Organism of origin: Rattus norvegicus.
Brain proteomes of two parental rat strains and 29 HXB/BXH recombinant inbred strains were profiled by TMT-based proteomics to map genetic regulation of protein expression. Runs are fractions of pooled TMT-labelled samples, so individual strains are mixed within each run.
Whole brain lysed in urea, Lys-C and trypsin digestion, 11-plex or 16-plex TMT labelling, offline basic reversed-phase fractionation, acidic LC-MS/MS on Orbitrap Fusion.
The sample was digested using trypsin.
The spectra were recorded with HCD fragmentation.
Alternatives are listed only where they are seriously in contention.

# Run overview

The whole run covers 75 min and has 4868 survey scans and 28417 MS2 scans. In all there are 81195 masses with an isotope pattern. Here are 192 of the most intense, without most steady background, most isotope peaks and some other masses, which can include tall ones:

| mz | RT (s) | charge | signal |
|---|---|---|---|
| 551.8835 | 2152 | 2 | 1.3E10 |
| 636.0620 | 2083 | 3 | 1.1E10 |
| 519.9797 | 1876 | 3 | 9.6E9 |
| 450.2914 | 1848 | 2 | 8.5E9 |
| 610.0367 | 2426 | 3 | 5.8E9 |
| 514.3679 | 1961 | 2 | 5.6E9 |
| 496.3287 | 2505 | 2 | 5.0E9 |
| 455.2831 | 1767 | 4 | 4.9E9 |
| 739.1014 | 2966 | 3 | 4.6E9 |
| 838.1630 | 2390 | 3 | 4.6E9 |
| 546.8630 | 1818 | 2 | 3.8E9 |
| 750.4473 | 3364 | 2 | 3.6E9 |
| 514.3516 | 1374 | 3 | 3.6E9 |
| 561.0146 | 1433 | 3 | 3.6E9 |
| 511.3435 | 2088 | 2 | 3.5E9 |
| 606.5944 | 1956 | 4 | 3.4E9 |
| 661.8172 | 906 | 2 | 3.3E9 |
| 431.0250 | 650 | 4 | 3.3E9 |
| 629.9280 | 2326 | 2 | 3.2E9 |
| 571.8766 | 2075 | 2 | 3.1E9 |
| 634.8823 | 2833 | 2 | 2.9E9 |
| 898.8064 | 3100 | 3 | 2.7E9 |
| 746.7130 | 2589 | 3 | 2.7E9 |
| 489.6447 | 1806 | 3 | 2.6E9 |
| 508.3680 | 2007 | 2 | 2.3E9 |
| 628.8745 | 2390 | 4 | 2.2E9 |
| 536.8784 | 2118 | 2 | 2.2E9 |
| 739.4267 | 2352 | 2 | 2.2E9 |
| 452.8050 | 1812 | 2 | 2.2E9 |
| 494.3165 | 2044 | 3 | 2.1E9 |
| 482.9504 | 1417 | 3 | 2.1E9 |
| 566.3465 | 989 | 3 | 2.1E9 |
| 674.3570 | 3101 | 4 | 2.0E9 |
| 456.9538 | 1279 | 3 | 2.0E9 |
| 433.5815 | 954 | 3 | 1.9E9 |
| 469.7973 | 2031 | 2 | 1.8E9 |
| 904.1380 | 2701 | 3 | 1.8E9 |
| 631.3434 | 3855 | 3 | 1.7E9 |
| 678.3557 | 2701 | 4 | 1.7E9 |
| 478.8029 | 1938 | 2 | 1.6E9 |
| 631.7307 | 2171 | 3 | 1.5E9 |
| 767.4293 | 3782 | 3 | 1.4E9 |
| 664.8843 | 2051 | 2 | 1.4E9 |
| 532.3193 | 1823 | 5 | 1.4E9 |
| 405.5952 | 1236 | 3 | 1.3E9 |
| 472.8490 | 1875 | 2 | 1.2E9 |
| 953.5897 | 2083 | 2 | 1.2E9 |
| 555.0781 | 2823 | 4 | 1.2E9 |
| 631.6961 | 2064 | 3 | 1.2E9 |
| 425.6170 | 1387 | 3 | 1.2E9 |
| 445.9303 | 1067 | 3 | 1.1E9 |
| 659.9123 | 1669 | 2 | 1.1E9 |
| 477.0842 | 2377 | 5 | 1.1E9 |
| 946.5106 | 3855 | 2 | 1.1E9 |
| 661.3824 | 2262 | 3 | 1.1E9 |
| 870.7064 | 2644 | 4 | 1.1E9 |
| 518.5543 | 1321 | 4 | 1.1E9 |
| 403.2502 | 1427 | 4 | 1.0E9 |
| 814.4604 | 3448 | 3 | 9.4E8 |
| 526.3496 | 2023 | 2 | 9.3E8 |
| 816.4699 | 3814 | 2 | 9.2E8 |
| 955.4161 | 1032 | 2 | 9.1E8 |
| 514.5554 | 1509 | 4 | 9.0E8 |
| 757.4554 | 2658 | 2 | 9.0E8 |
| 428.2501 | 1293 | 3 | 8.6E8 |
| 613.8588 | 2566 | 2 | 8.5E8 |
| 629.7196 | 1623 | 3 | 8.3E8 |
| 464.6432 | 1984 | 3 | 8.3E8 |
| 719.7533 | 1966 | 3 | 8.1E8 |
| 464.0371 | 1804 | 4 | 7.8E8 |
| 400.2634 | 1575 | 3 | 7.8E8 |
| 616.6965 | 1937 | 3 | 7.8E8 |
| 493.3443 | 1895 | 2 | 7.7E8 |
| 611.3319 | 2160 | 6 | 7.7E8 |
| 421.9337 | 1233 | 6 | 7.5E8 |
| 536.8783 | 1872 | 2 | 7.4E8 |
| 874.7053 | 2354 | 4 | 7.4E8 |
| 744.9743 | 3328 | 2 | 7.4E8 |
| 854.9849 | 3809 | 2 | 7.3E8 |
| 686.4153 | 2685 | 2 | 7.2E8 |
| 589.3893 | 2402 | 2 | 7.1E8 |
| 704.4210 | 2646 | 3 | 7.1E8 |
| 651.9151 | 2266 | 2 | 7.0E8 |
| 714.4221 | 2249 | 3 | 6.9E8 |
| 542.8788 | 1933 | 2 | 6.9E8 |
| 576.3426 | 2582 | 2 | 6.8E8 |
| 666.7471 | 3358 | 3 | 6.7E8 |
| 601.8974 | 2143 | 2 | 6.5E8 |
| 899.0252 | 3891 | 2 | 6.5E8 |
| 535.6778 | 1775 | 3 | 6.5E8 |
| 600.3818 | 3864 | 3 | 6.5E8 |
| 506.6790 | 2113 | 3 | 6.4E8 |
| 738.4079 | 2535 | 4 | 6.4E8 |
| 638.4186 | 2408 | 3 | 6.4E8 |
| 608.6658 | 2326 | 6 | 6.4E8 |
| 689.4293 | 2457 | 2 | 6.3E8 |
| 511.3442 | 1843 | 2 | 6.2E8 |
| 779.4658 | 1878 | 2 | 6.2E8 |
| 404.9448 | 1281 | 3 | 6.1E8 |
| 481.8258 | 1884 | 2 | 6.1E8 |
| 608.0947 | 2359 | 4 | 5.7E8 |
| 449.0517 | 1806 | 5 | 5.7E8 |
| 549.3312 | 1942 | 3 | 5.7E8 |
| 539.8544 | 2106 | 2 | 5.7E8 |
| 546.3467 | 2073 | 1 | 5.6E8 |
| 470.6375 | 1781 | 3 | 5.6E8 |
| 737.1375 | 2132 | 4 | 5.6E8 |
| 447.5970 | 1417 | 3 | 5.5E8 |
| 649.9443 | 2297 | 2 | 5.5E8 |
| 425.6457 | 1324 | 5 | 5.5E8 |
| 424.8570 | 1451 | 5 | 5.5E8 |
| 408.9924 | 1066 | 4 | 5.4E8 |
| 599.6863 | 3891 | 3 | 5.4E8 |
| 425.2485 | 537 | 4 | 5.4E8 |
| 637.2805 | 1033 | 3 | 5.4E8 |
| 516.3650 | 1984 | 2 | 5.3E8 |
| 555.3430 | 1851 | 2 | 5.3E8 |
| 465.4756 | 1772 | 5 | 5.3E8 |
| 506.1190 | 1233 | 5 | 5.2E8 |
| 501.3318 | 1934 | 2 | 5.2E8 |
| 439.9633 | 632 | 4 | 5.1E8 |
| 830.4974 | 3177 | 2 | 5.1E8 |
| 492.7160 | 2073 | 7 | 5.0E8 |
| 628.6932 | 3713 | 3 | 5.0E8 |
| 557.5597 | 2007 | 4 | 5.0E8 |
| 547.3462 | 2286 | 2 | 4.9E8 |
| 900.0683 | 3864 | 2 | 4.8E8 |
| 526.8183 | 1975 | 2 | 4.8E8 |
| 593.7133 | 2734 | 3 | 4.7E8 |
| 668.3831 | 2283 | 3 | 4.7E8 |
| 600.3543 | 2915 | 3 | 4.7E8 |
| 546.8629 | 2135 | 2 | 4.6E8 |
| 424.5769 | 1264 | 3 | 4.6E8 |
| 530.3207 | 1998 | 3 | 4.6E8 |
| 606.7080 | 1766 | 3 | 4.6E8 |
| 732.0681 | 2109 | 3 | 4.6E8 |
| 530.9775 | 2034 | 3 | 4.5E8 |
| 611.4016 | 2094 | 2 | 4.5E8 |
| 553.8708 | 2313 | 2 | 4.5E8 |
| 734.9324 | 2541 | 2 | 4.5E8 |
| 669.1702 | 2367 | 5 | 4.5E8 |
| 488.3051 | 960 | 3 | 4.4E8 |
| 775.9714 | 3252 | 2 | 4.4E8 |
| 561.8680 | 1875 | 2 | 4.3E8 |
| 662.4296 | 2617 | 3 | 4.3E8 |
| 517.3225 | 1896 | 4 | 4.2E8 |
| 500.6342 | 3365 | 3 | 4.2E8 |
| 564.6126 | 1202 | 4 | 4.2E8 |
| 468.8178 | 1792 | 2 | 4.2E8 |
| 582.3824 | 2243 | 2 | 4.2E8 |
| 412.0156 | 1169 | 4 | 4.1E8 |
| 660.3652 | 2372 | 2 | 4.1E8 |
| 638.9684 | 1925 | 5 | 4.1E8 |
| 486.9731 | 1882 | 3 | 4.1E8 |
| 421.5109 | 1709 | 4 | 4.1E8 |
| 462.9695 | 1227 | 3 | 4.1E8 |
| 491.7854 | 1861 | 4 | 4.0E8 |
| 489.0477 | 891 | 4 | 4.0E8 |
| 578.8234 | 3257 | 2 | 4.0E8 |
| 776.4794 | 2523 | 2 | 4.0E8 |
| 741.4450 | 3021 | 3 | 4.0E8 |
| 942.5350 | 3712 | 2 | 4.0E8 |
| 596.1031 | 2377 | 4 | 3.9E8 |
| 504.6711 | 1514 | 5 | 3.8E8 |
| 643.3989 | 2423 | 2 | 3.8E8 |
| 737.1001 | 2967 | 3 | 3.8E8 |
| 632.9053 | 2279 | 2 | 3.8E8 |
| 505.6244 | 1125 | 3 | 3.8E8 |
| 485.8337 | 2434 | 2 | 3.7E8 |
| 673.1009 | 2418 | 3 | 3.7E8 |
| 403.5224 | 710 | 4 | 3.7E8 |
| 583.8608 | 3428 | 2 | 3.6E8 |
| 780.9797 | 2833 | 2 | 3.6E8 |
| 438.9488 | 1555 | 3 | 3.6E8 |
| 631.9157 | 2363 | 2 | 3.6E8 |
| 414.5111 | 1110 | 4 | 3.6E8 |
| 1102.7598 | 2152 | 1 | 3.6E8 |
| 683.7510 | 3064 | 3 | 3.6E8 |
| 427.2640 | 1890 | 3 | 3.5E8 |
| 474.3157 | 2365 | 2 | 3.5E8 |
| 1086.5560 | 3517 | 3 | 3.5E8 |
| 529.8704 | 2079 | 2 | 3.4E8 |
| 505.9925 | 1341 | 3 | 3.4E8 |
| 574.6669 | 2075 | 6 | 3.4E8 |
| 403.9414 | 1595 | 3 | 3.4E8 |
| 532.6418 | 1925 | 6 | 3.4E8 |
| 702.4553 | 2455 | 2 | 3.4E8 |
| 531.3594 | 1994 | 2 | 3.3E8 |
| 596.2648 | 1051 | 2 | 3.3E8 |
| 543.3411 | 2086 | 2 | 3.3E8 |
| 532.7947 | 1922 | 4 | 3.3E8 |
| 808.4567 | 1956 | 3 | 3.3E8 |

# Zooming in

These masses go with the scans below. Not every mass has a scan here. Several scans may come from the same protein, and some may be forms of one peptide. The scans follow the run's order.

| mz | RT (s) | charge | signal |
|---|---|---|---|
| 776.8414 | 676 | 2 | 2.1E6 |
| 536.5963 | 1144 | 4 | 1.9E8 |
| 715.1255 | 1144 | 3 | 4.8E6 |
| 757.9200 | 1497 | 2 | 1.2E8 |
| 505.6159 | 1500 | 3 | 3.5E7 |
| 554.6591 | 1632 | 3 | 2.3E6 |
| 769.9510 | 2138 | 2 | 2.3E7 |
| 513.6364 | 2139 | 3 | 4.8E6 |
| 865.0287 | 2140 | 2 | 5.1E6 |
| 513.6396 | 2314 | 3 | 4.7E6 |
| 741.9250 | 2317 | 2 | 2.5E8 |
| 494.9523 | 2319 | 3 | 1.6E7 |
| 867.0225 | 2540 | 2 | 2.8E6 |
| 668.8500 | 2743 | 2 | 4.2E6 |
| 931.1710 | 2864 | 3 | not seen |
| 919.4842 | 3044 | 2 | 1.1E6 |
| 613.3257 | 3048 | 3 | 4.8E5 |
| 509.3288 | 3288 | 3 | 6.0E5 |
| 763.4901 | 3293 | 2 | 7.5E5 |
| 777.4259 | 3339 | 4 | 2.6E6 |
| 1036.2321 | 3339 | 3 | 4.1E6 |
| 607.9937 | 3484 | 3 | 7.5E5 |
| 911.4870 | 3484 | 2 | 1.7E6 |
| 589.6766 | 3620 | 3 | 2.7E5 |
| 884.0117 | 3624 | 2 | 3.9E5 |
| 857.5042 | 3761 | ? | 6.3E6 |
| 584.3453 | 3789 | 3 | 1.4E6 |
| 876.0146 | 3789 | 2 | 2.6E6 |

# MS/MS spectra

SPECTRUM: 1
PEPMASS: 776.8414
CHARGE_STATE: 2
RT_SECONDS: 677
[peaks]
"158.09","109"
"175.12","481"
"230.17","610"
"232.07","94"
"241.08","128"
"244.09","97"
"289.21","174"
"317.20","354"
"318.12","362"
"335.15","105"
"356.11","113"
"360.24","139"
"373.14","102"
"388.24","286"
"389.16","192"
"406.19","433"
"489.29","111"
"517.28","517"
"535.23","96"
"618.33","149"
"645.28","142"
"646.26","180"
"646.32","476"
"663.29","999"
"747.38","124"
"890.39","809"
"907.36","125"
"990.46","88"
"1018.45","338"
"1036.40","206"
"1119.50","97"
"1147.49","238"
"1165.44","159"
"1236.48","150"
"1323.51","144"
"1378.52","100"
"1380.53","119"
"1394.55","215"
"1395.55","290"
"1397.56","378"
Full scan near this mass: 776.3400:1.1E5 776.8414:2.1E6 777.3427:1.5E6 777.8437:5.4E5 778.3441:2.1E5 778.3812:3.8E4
Match: (tmt)-SAEEEDQEAC(cam)R (confidence 99%)
Peaks accounted for:
175.12  y(1)
335.15  y(2)
406.19  y(3)
535.23  y(4)
663.29  y(5)
907.36  y(7)
1036.40  y(8)
1165.44  y(9)
1236.48  y(10)
317.20  b(1)
388.24  b(2)
517.28  b(3)
646.32  b(4)
890.39  b(6)
1018.45  b(7)
1147.49  b(8)
158.09  y(1)-NH3
318.12  y(2)-NH3
389.16  y(3)-NH3
645.28  y(5)-H2O
646.26  y(5)-NH3
289.21  a(1)
360.24  a(2)
489.29  a(3)
618.33  a(4)
990.46  a(7)
1119.50  a(8)
232.07  AC(cam) internal
244.09  DQ internal
373.14  EDQ internal
230.17  whole tag

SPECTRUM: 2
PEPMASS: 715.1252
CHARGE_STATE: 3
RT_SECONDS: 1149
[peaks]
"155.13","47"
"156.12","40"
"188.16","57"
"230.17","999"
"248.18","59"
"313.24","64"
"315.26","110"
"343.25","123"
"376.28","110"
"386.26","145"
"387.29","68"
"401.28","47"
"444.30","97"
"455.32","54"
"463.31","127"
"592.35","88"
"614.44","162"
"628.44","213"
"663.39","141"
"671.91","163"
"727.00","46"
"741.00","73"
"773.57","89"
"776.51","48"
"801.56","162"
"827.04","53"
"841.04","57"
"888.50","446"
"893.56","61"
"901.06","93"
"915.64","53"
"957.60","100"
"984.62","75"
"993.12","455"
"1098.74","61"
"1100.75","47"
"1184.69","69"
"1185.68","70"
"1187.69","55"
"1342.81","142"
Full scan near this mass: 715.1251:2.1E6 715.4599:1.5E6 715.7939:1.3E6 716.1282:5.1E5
Match: (tmt)-LTK(tmt)PK(tmt)PQAESK(tmt) (confidence 99%)
Peaks accounted for:
376.28  y(1)
463.31  y(2)
592.35  y(3)
663.39  y(4)
888.50  y(6)
1342.81  y(8)
671.91  y(8) 2+
901.06  y(10) 2+
343.25  b(1)
444.30  b(2)
801.56  b(3)
401.28  b(3) 2+
628.44  b(5) 2+
741.00  b(7) 2+
776.51  b(8) 2+
841.04  b(9) 2+
315.26  a(1)
773.57  a(3)
455.32  K(tmt)P internal
230.17  whole tag

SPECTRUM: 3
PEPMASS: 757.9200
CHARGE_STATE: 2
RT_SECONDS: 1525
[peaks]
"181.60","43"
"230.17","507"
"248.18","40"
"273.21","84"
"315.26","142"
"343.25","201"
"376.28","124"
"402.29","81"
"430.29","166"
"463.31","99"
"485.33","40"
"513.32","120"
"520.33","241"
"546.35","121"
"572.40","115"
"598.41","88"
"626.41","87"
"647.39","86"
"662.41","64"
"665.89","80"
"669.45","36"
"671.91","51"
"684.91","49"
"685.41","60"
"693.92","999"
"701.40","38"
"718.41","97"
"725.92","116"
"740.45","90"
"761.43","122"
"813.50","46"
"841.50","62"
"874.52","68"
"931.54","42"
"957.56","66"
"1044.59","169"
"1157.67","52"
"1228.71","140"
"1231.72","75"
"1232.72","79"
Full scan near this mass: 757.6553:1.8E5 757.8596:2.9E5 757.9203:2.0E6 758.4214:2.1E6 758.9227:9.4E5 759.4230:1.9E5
Match: (tmt)-LSM(ox)INTM(ox)SK(tmt) (confidence 99%)
Peaks accounted for:
376.28  y(1)
463.31  y(2)
343.25  b(1)
430.29  b(2)
546.35  y(3)-CH4SO
647.39  y(4)-CH4SO
761.43  y(5)-CH4SO
874.52  y(6)-CH4SO
513.32  b(3)-CH4SO
626.41  b(4)-CH4SO
740.45  b(5)-CH4SO
841.50  b(6)-CH4SO
315.26  a(1)
402.29  a(2)
725.92  prec-CH4SO 2+
230.17  whole tag

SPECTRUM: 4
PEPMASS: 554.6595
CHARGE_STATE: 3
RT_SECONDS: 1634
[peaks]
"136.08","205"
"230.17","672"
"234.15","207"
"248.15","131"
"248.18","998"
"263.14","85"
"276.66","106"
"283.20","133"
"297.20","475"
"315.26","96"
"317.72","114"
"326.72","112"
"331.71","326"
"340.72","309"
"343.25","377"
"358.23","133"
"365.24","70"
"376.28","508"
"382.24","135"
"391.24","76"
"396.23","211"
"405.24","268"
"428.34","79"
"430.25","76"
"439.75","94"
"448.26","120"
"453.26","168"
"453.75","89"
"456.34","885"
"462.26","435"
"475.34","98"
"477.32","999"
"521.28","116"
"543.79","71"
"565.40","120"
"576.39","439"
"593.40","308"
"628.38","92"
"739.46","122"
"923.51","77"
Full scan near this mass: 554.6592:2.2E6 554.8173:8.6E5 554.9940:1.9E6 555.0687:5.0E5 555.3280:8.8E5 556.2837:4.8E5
Match: (tmt)-LLHSENYVTK(tmt) (confidence 99%)
Peaks accounted for:
376.28  y(1)
477.32  y(2)
576.39  y(3)
739.46  y(4)
343.25  b(1)
456.34  b(2)
593.40  b(3)
297.20  b(3) 2+
340.72  b(4) 2+
405.24  b(5) 2+
923.51  b(6)
462.26  b(6) 2+
543.79  b(7) 2+
331.71  b(4)-H2O 2+
396.23  b(5)-H2O 2+
453.26  b(6)-H2O 2+
453.75  b(6)-NH3 2+
315.26  a(1)
428.34  a(2)
565.40  a(3)
263.14  YV internal
136.08  Y immonium
230.17  whole tag

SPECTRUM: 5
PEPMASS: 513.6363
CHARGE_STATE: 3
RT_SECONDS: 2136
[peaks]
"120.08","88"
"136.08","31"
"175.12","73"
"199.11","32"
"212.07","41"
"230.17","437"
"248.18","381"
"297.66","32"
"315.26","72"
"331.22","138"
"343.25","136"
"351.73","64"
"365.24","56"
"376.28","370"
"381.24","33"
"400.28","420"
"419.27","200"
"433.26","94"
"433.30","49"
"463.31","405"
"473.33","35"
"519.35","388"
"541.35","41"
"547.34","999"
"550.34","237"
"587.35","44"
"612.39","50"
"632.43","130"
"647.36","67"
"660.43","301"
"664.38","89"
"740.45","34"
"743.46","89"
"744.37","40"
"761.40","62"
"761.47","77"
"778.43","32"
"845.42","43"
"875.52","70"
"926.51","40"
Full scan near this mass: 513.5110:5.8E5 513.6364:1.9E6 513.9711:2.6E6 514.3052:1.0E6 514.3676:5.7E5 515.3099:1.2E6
Match: (tmt)-LGFITNNSSK(tmt) (confidence 99%)
Peaks accounted for:
376.28  y(1)
463.31  y(2)
550.34  y(3)
664.38  y(4)
778.43  y(5)
343.25  b(1)
400.28  b(2)
547.34  b(3)
660.43  b(4)
761.47  b(5)
875.52  b(6)
647.36  y(4)-NH3
761.40  y(5)-NH3
743.46  b(5)-H2O
315.26  a(1)
519.35  a(3)
632.43  a(4)
120.08  F immonium
230.17  whole tag

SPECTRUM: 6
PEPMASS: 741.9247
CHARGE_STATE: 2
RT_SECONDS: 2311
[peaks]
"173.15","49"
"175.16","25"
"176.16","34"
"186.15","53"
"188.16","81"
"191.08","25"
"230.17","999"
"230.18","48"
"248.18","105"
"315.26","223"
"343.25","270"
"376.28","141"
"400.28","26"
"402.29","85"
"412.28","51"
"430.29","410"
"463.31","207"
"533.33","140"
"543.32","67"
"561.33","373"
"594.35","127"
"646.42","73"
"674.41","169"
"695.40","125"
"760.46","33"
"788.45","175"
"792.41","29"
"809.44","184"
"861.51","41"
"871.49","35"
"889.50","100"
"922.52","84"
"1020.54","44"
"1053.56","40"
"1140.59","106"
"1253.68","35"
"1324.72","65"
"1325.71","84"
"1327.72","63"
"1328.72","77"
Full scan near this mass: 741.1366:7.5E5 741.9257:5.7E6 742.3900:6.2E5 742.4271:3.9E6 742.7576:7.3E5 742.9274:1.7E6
Relative to scan 3, the neutral mass is about 31.99 Da lighter. The peaks in common include that scan's b(1), b(2), y(1) and y(2).
Match: (tmt)-LSMINTMSK(tmt) (confidence 99%)
Peaks accounted for:
376.28  y(1)
463.31  y(2)
594.35  y(3)
695.40  y(4)
809.44  y(5)
922.52  y(6)
1053.56  y(7)
1140.59  y(8)
343.25  b(1)
430.29  b(2)
561.33  b(3)
674.41  b(4)
788.45  b(5)
889.50  b(6)
1020.54  b(7)
792.41  y(5)-NH3
412.28  b(2)-H2O
543.32  b(3)-H2O
871.49  b(6)-H2O
315.26  a(1)
402.29  a(2)
533.33  a(3)
646.42  a(4)
760.46  a(5)
861.51  a(6)
230.17  whole tag

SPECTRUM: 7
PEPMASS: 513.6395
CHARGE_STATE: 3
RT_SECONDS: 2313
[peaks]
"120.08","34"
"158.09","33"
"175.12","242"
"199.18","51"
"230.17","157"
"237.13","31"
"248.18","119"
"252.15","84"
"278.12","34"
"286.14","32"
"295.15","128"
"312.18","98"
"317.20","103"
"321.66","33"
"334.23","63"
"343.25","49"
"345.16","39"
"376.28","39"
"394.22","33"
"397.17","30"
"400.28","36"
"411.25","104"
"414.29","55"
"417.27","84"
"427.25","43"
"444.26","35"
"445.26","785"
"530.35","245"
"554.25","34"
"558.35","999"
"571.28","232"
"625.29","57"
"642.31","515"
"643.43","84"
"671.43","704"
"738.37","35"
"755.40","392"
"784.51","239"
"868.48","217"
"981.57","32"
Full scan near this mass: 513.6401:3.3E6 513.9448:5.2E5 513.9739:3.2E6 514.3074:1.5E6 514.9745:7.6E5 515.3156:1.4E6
Match: (tmt)-SQLLLLAC(cam)VHR (confidence 99%)
Peaks accounted for:
175.12  y(1)
312.18  y(2)
411.25  y(3)
571.28  y(4)
286.14  y(4) 2+
642.31  y(5)
321.66  y(5) 2+
755.40  y(6)
868.48  y(7)
981.57  y(8)
317.20  b(1)
445.26  b(2)
558.35  b(3)
671.43  b(4)
784.51  b(5)
158.09  y(1)-NH3
295.15  y(2)-NH3
394.22  y(3)-NH3
554.25  y(4)-NH3
625.29  y(5)-NH3
738.37  y(6)-NH3
427.25  b(2)-H2O
417.27  a(2)
530.35  a(3)
643.43  a(4)
237.13  VH internal
345.16  LAC(cam) internal
397.17  C(cam)VH internal
230.17  whole tag

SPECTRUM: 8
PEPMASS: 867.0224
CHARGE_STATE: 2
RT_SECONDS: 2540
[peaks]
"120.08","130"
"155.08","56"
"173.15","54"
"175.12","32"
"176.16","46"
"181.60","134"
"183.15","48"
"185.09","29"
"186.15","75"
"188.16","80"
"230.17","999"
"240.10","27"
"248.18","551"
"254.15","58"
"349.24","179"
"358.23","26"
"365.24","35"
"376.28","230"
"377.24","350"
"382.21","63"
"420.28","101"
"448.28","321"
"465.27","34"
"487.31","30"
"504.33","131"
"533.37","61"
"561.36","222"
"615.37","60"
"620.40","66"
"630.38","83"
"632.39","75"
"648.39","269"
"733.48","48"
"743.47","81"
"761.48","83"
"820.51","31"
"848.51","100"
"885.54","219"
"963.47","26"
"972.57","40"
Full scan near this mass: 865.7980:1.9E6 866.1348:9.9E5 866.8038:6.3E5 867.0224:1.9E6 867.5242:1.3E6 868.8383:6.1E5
Match: (tmt)-FALSLSPGVQQK(tmt) (confidence 99%)
Peaks accounted for:
376.28  y(1)
504.33  y(2)
632.39  y(3)
885.54  y(6)
972.57  y(7)
377.24  b(1)
448.28  b(2)
561.36  b(3)
648.39  b(4)
761.48  b(5)
848.51  b(6)
487.31  y(2)-NH3
615.37  y(3)-NH3
630.38  b(4)-H2O
743.47  b(5)-H2O
349.24  a(1)
420.28  a(2)
533.37  a(3)
620.40  a(4)
733.48  a(5)
820.51  a(6)
155.08  PG internal
185.09  SP internal
254.15  PGV internal
382.21  PGVQ internal
120.08  F immonium
230.17  whole tag

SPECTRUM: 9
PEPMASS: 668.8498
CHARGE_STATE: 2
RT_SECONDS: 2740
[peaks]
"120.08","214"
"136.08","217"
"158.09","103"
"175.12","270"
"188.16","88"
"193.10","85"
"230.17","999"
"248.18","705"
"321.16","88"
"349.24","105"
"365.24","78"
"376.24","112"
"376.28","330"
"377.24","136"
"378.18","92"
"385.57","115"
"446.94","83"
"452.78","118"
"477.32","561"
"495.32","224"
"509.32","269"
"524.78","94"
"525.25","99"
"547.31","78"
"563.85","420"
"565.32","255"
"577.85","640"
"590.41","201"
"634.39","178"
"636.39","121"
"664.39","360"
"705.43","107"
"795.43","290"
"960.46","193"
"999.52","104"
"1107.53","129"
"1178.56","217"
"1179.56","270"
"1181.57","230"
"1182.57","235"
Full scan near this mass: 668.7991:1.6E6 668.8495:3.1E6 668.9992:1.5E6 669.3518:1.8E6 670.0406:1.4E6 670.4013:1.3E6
Match: (tmt)-FTSVMFGYR (confidence 99%)
Peaks accounted for:
175.12  y(1)
960.46  y(8)
377.24  b(1)
565.32  b(3)
664.39  b(4)
795.43  b(5)
999.52  b(7)
158.09  y(1)-NH3
321.16  y(2)-NH3
378.18  y(3)-NH3
525.25  y(4)-NH3
547.31  b(3)-H2O
349.24  a(1)
636.39  a(4)
120.08  F immonium
136.08  Y immonium
230.17  whole tag

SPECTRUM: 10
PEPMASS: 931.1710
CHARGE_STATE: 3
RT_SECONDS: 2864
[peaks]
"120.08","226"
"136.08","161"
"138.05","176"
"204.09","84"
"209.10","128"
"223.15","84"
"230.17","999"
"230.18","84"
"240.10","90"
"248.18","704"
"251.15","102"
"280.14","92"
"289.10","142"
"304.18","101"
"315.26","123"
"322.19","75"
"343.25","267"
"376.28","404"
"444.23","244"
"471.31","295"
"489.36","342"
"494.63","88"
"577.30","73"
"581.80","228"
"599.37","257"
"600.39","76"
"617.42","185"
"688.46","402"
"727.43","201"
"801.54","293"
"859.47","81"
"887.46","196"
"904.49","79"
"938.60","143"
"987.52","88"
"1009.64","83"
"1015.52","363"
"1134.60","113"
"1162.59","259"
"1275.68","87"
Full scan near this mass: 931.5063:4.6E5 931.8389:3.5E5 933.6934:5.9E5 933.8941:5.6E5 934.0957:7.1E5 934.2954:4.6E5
Match: (tmt)-LQQQC(cam)QFITDGYAAHLAQLK(tmt) (confidence 99%)
Peaks accounted for:
376.28  y(1)
489.36  y(2)
617.42  y(3)
688.46  y(4)
801.54  y(5)
938.60  y(6)
1009.64  y(7)
343.25  b(1)
471.31  b(2)
599.37  b(3)
727.43  b(4)
887.46  b(5)
1015.52  b(6)
1162.59  b(7)
1275.68  b(8)
600.39  y(3)-NH3
315.26  a(1)
859.47  a(5)
987.52  a(6)
209.10  AH internal
223.15  HL-CO internal
251.15  HL internal
280.14  AAH internal
289.10  QC(cam) internal
322.19  AHL internal
120.08  F immonium
136.08  Y immonium
230.17  whole tag

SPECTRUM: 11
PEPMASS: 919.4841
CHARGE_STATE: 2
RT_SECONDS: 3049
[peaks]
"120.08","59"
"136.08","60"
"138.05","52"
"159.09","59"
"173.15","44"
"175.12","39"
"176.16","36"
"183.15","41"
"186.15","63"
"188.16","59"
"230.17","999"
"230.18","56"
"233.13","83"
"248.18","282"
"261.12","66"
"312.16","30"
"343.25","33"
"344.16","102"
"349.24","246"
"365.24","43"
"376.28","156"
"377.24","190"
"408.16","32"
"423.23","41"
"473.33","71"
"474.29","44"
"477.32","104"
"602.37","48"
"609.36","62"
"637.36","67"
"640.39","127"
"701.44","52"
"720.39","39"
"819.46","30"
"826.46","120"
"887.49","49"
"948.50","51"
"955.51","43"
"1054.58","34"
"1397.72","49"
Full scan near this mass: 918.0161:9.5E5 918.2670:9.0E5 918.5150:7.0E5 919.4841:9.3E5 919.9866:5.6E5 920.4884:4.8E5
Match: (tmt)-FPYM(ox)VEWYTK(tmt) (confidence 99%)
Peaks accounted for:
376.28  y(1)
477.32  y(2)
640.39  y(3)
826.46  y(4)
955.51  y(5)
1054.58  y(6)
377.24  b(1)
474.29  b(2)
637.36  b(3)
1397.72  y(9)-CH4SO
720.39  b(4)-CH4SO
819.46  b(5)-CH4SO
948.50  b(6)-CH4SO
349.24  a(1)
609.36  a(3)
887.49  prec-CH4SO 2+
408.16  PYM(ox) internal
120.08  F immonium
136.08  Y immonium
159.09  W immonium
230.17  whole tag

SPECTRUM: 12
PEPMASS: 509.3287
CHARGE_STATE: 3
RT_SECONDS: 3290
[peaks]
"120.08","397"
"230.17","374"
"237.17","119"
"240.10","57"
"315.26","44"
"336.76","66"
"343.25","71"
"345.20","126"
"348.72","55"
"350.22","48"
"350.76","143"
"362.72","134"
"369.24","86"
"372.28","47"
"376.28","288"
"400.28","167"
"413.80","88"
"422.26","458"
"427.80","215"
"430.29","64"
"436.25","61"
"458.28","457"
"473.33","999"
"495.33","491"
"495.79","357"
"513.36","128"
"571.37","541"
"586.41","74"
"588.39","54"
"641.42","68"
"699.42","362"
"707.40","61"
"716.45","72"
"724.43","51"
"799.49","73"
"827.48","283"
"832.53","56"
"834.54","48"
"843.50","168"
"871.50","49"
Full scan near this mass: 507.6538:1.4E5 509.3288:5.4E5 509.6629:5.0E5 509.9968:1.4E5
Match: (tmt)-DLLQQLLPK(tmt) (confidence 99%)
Peaks accounted for:
376.28  y(1)
473.33  y(2)
237.17  y(2) 2+
586.41  y(3)
345.20  b(1)
458.28  b(2)
571.37  b(3)
699.42  b(4)
827.48  b(5)
430.29  a(2)
799.49  a(5)
230.17  whole tag

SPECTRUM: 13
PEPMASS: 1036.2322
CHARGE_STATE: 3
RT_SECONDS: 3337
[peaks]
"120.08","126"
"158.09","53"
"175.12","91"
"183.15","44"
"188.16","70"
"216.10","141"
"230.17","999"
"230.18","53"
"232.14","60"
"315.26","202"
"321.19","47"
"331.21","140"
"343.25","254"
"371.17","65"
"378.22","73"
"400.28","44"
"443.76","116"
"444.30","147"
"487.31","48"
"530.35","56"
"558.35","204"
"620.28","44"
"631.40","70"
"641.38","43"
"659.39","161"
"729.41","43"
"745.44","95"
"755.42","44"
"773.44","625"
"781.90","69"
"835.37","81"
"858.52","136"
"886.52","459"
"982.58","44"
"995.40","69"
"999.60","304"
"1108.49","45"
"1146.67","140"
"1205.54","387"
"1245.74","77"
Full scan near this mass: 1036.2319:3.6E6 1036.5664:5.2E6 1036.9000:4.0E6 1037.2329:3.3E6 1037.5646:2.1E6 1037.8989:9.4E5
Match: (tmt)-LTNTNLLFVVAEK(tmt)PLC(cam)SQC(cam)EVGR (confidence 99%)
Peaks accounted for:
175.12  y(1)
232.14  y(2)
331.21  y(3)
620.28  y(5)
835.37  y(7)
995.40  y(8)
1108.49  y(9)
1205.54  y(10)
781.90  y(11) 2+
343.25  b(1)
444.30  b(2)
558.35  b(3)
659.39  b(4)
773.44  b(5)
886.52  b(6)
999.60  b(7)
1146.67  b(8)
1245.74  b(9)
158.09  y(1)-NH3
641.38  b(4)-H2O
755.42  b(5)-H2O
982.58  b(7)-NH3
315.26  a(1)
530.35  a(3)
631.40  a(4)
745.44  a(5)
858.52  a(6)
216.10  TN internal
371.17  PLC(cam) internal
487.31  EK(tmt) internal
120.08  F immonium
230.17  whole tag

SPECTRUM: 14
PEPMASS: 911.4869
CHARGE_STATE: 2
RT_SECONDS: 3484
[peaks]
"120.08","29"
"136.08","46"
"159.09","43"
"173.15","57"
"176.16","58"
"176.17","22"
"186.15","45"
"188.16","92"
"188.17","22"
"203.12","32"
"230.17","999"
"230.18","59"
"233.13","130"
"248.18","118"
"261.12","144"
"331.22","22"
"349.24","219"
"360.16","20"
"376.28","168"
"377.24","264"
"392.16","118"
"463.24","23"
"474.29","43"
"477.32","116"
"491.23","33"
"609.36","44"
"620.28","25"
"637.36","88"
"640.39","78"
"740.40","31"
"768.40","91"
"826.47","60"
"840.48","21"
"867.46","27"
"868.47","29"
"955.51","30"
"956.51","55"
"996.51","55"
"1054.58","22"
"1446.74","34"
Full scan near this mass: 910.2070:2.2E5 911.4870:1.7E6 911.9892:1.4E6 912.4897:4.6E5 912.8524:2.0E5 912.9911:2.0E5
Relative to scan 11, this peptide measures about 15.99 Da lighter. The peaks in common include scan 11's b(2), b(3), y(1), y(2), y(3), y(4), y(5) and y(6).
Match: (tmt)-FPYMVEWYTK(tmt) (confidence 99%)
Peaks accounted for:
376.28  y(1)
477.32  y(2)
640.39  y(3)
826.47  y(4)
955.51  y(5)
1054.58  y(6)
377.24  b(1)
474.29  b(2)
637.36  b(3)
768.40  b(4)
867.46  b(5)
996.51  b(6)
349.24  a(1)
609.36  a(3)
740.40  a(4)
360.16  MVE internal
392.16  PYM internal
491.23  PYMV internal
620.28  PYMVE internal
120.08  F immonium
136.08  Y immonium
159.09  W immonium
230.17  whole tag
868.47  b(5) isotope

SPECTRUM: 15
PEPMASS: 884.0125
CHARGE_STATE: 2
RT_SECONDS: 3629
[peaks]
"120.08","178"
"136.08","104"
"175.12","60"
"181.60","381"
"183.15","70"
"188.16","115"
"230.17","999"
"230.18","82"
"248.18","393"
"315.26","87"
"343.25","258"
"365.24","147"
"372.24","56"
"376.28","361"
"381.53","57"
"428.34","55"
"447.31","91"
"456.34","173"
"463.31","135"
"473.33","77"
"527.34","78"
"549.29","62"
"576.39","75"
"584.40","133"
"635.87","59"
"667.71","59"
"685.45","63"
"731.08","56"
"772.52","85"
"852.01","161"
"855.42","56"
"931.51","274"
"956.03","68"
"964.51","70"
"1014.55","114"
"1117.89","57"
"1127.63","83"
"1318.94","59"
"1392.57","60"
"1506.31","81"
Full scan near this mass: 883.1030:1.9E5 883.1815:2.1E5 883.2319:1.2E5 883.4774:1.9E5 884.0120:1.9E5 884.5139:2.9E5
Match: (tmt)-LLQTMDM(ox)IISK(tmt) (confidence 98%)
Peaks accounted for:
376.28  y(1)
463.31  y(2)
576.39  y(3)
343.25  b(1)
456.34  b(2)
584.40  b(3)
685.45  b(4)
931.51  b(6)
772.52  y(5)-CH4SO
1014.55  b(7)-CH4SO
1127.63  b(8)-CH4SO
315.26  a(1)
428.34  a(2)
852.01  prec-CH4SO 2+
230.17  whole tag

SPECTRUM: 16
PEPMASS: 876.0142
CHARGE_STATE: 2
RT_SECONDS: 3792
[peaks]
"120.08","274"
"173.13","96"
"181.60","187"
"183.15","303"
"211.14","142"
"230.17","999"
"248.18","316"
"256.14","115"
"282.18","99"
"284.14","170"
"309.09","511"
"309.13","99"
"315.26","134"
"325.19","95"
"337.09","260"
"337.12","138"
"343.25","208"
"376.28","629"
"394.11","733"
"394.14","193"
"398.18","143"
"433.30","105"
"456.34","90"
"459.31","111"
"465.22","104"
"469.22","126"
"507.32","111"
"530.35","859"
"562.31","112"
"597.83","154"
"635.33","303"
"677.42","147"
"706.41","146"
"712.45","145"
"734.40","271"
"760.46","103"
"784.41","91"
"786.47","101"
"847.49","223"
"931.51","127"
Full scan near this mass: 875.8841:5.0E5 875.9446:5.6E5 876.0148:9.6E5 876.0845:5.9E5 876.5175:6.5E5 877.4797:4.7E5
Against scan 15, this peptide measures about 16.00 Da lighter. The peaks in common include that scan's b(1), b(2), b(6) and y(1).
Match: (tmt)-LLQTMDMIISK(tmt) (confidence 90%)
Peaks accounted for:
376.28  y(1)
343.25  b(1)
456.34  b(2)
931.51  b(6)
315.26  a(1)
230.17  whole tag

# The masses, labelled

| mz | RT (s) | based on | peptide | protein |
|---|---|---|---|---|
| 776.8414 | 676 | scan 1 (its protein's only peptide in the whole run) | (tmt)-SAEEEDQEAC(cam)R | Nes (rests on one peptide) |
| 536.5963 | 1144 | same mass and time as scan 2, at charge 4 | (tmt)-LTK(tmt)PK(tmt)PQAESK(tmt) | Ptn |
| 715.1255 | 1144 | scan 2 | (tmt)-LTK(tmt)PK(tmt)PQAESK(tmt) | Ptn |
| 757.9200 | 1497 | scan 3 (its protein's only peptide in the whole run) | (tmt)-LSM(ox)INTM(ox)SK(tmt) | Sh3gl2 (rests on one peptide) |
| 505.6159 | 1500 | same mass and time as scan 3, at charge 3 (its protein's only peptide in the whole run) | (tmt)-LSM(ox)INTM(ox)SK(tmt) | Sh3gl2 (rests on one peptide) |
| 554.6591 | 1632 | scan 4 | (tmt)-LLHSENYVTK(tmt) | Cab39 |
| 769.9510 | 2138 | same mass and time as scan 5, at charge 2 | (tmt)-LGFITNNSSK(tmt) | Pgp |
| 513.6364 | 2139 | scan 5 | (tmt)-LGFITNNSSK(tmt) | Pgp |
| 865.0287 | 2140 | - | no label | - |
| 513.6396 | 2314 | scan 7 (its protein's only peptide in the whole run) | (tmt)-SQLLLLAC(cam)VHR | Erap1 (rests on one peptide) |
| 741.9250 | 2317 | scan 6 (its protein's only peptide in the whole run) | (tmt)-LSMINTMSK(tmt) | Sh3gl2 (rests on one peptide) |
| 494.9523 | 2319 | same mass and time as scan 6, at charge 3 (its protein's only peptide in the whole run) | (tmt)-LSMINTMSK(tmt) | Sh3gl2 (rests on one peptide) |
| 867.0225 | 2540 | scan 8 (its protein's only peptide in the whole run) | (tmt)-FALSLSPGVQQK(tmt) | Myd88 (rests on one peptide) |
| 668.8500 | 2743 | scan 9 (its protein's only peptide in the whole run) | (tmt)-FTSVMFGYR | Abhd3 (rests on one peptide) |
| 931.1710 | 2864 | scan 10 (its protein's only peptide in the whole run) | (tmt)-LQQQC(cam)QFITDGYAAHLAQLK(tmt) | Pitpnm2 (rests on one peptide) |
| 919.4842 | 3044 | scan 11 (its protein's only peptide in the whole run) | (tmt)-FPYM(ox)VEWYTK(tmt) | Nt5c3a (rests on one peptide) |
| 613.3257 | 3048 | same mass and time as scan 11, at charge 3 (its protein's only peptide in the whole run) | (tmt)-FPYM(ox)VEWYTK(tmt) | Nt5c3a (rests on one peptide) |
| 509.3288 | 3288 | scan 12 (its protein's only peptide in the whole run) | (tmt)-DLLQQLLPK(tmt) | Gtf2h1 (rests on one peptide) |
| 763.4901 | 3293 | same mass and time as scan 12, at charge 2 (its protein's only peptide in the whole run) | (tmt)-DLLQQLLPK(tmt) | Gtf2h1 (rests on one peptide) |
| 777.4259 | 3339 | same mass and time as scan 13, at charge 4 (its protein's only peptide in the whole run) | (tmt)-LTNTNLLFVVAEK(tmt)PLC(cam)SQC(cam)EVGR | Cacna2d2 (rests on one peptide) |
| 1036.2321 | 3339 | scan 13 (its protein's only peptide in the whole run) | (tmt)-LTNTNLLFVVAEK(tmt)PLC(cam)SQC(cam)EVGR | Cacna2d2 (rests on one peptide) |
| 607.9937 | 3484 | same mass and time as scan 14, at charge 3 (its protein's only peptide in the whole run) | (tmt)-FPYMVEWYTK(tmt) | Nt5c3a (rests on one peptide) |
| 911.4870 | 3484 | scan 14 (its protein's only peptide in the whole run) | (tmt)-FPYMVEWYTK(tmt) | Nt5c3a (rests on one peptide) |
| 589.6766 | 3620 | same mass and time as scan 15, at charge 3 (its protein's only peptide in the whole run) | (tmt)-LLQTMDM(ox)IISK(tmt) | Gpr89b (rests on one peptide) |
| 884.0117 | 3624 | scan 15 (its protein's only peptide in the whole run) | (tmt)-LLQTMDM(ox)IISK(tmt) | Gpr89b (rests on one peptide) |
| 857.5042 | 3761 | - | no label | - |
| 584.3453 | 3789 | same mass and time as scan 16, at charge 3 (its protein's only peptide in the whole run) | (tmt)-LLQTMDMIISK(tmt) | Gpr89b (rests on one peptide) |
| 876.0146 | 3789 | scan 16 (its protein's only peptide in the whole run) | (tmt)-LLQTMDMIISK(tmt) | Gpr89b (rests on one peptide) |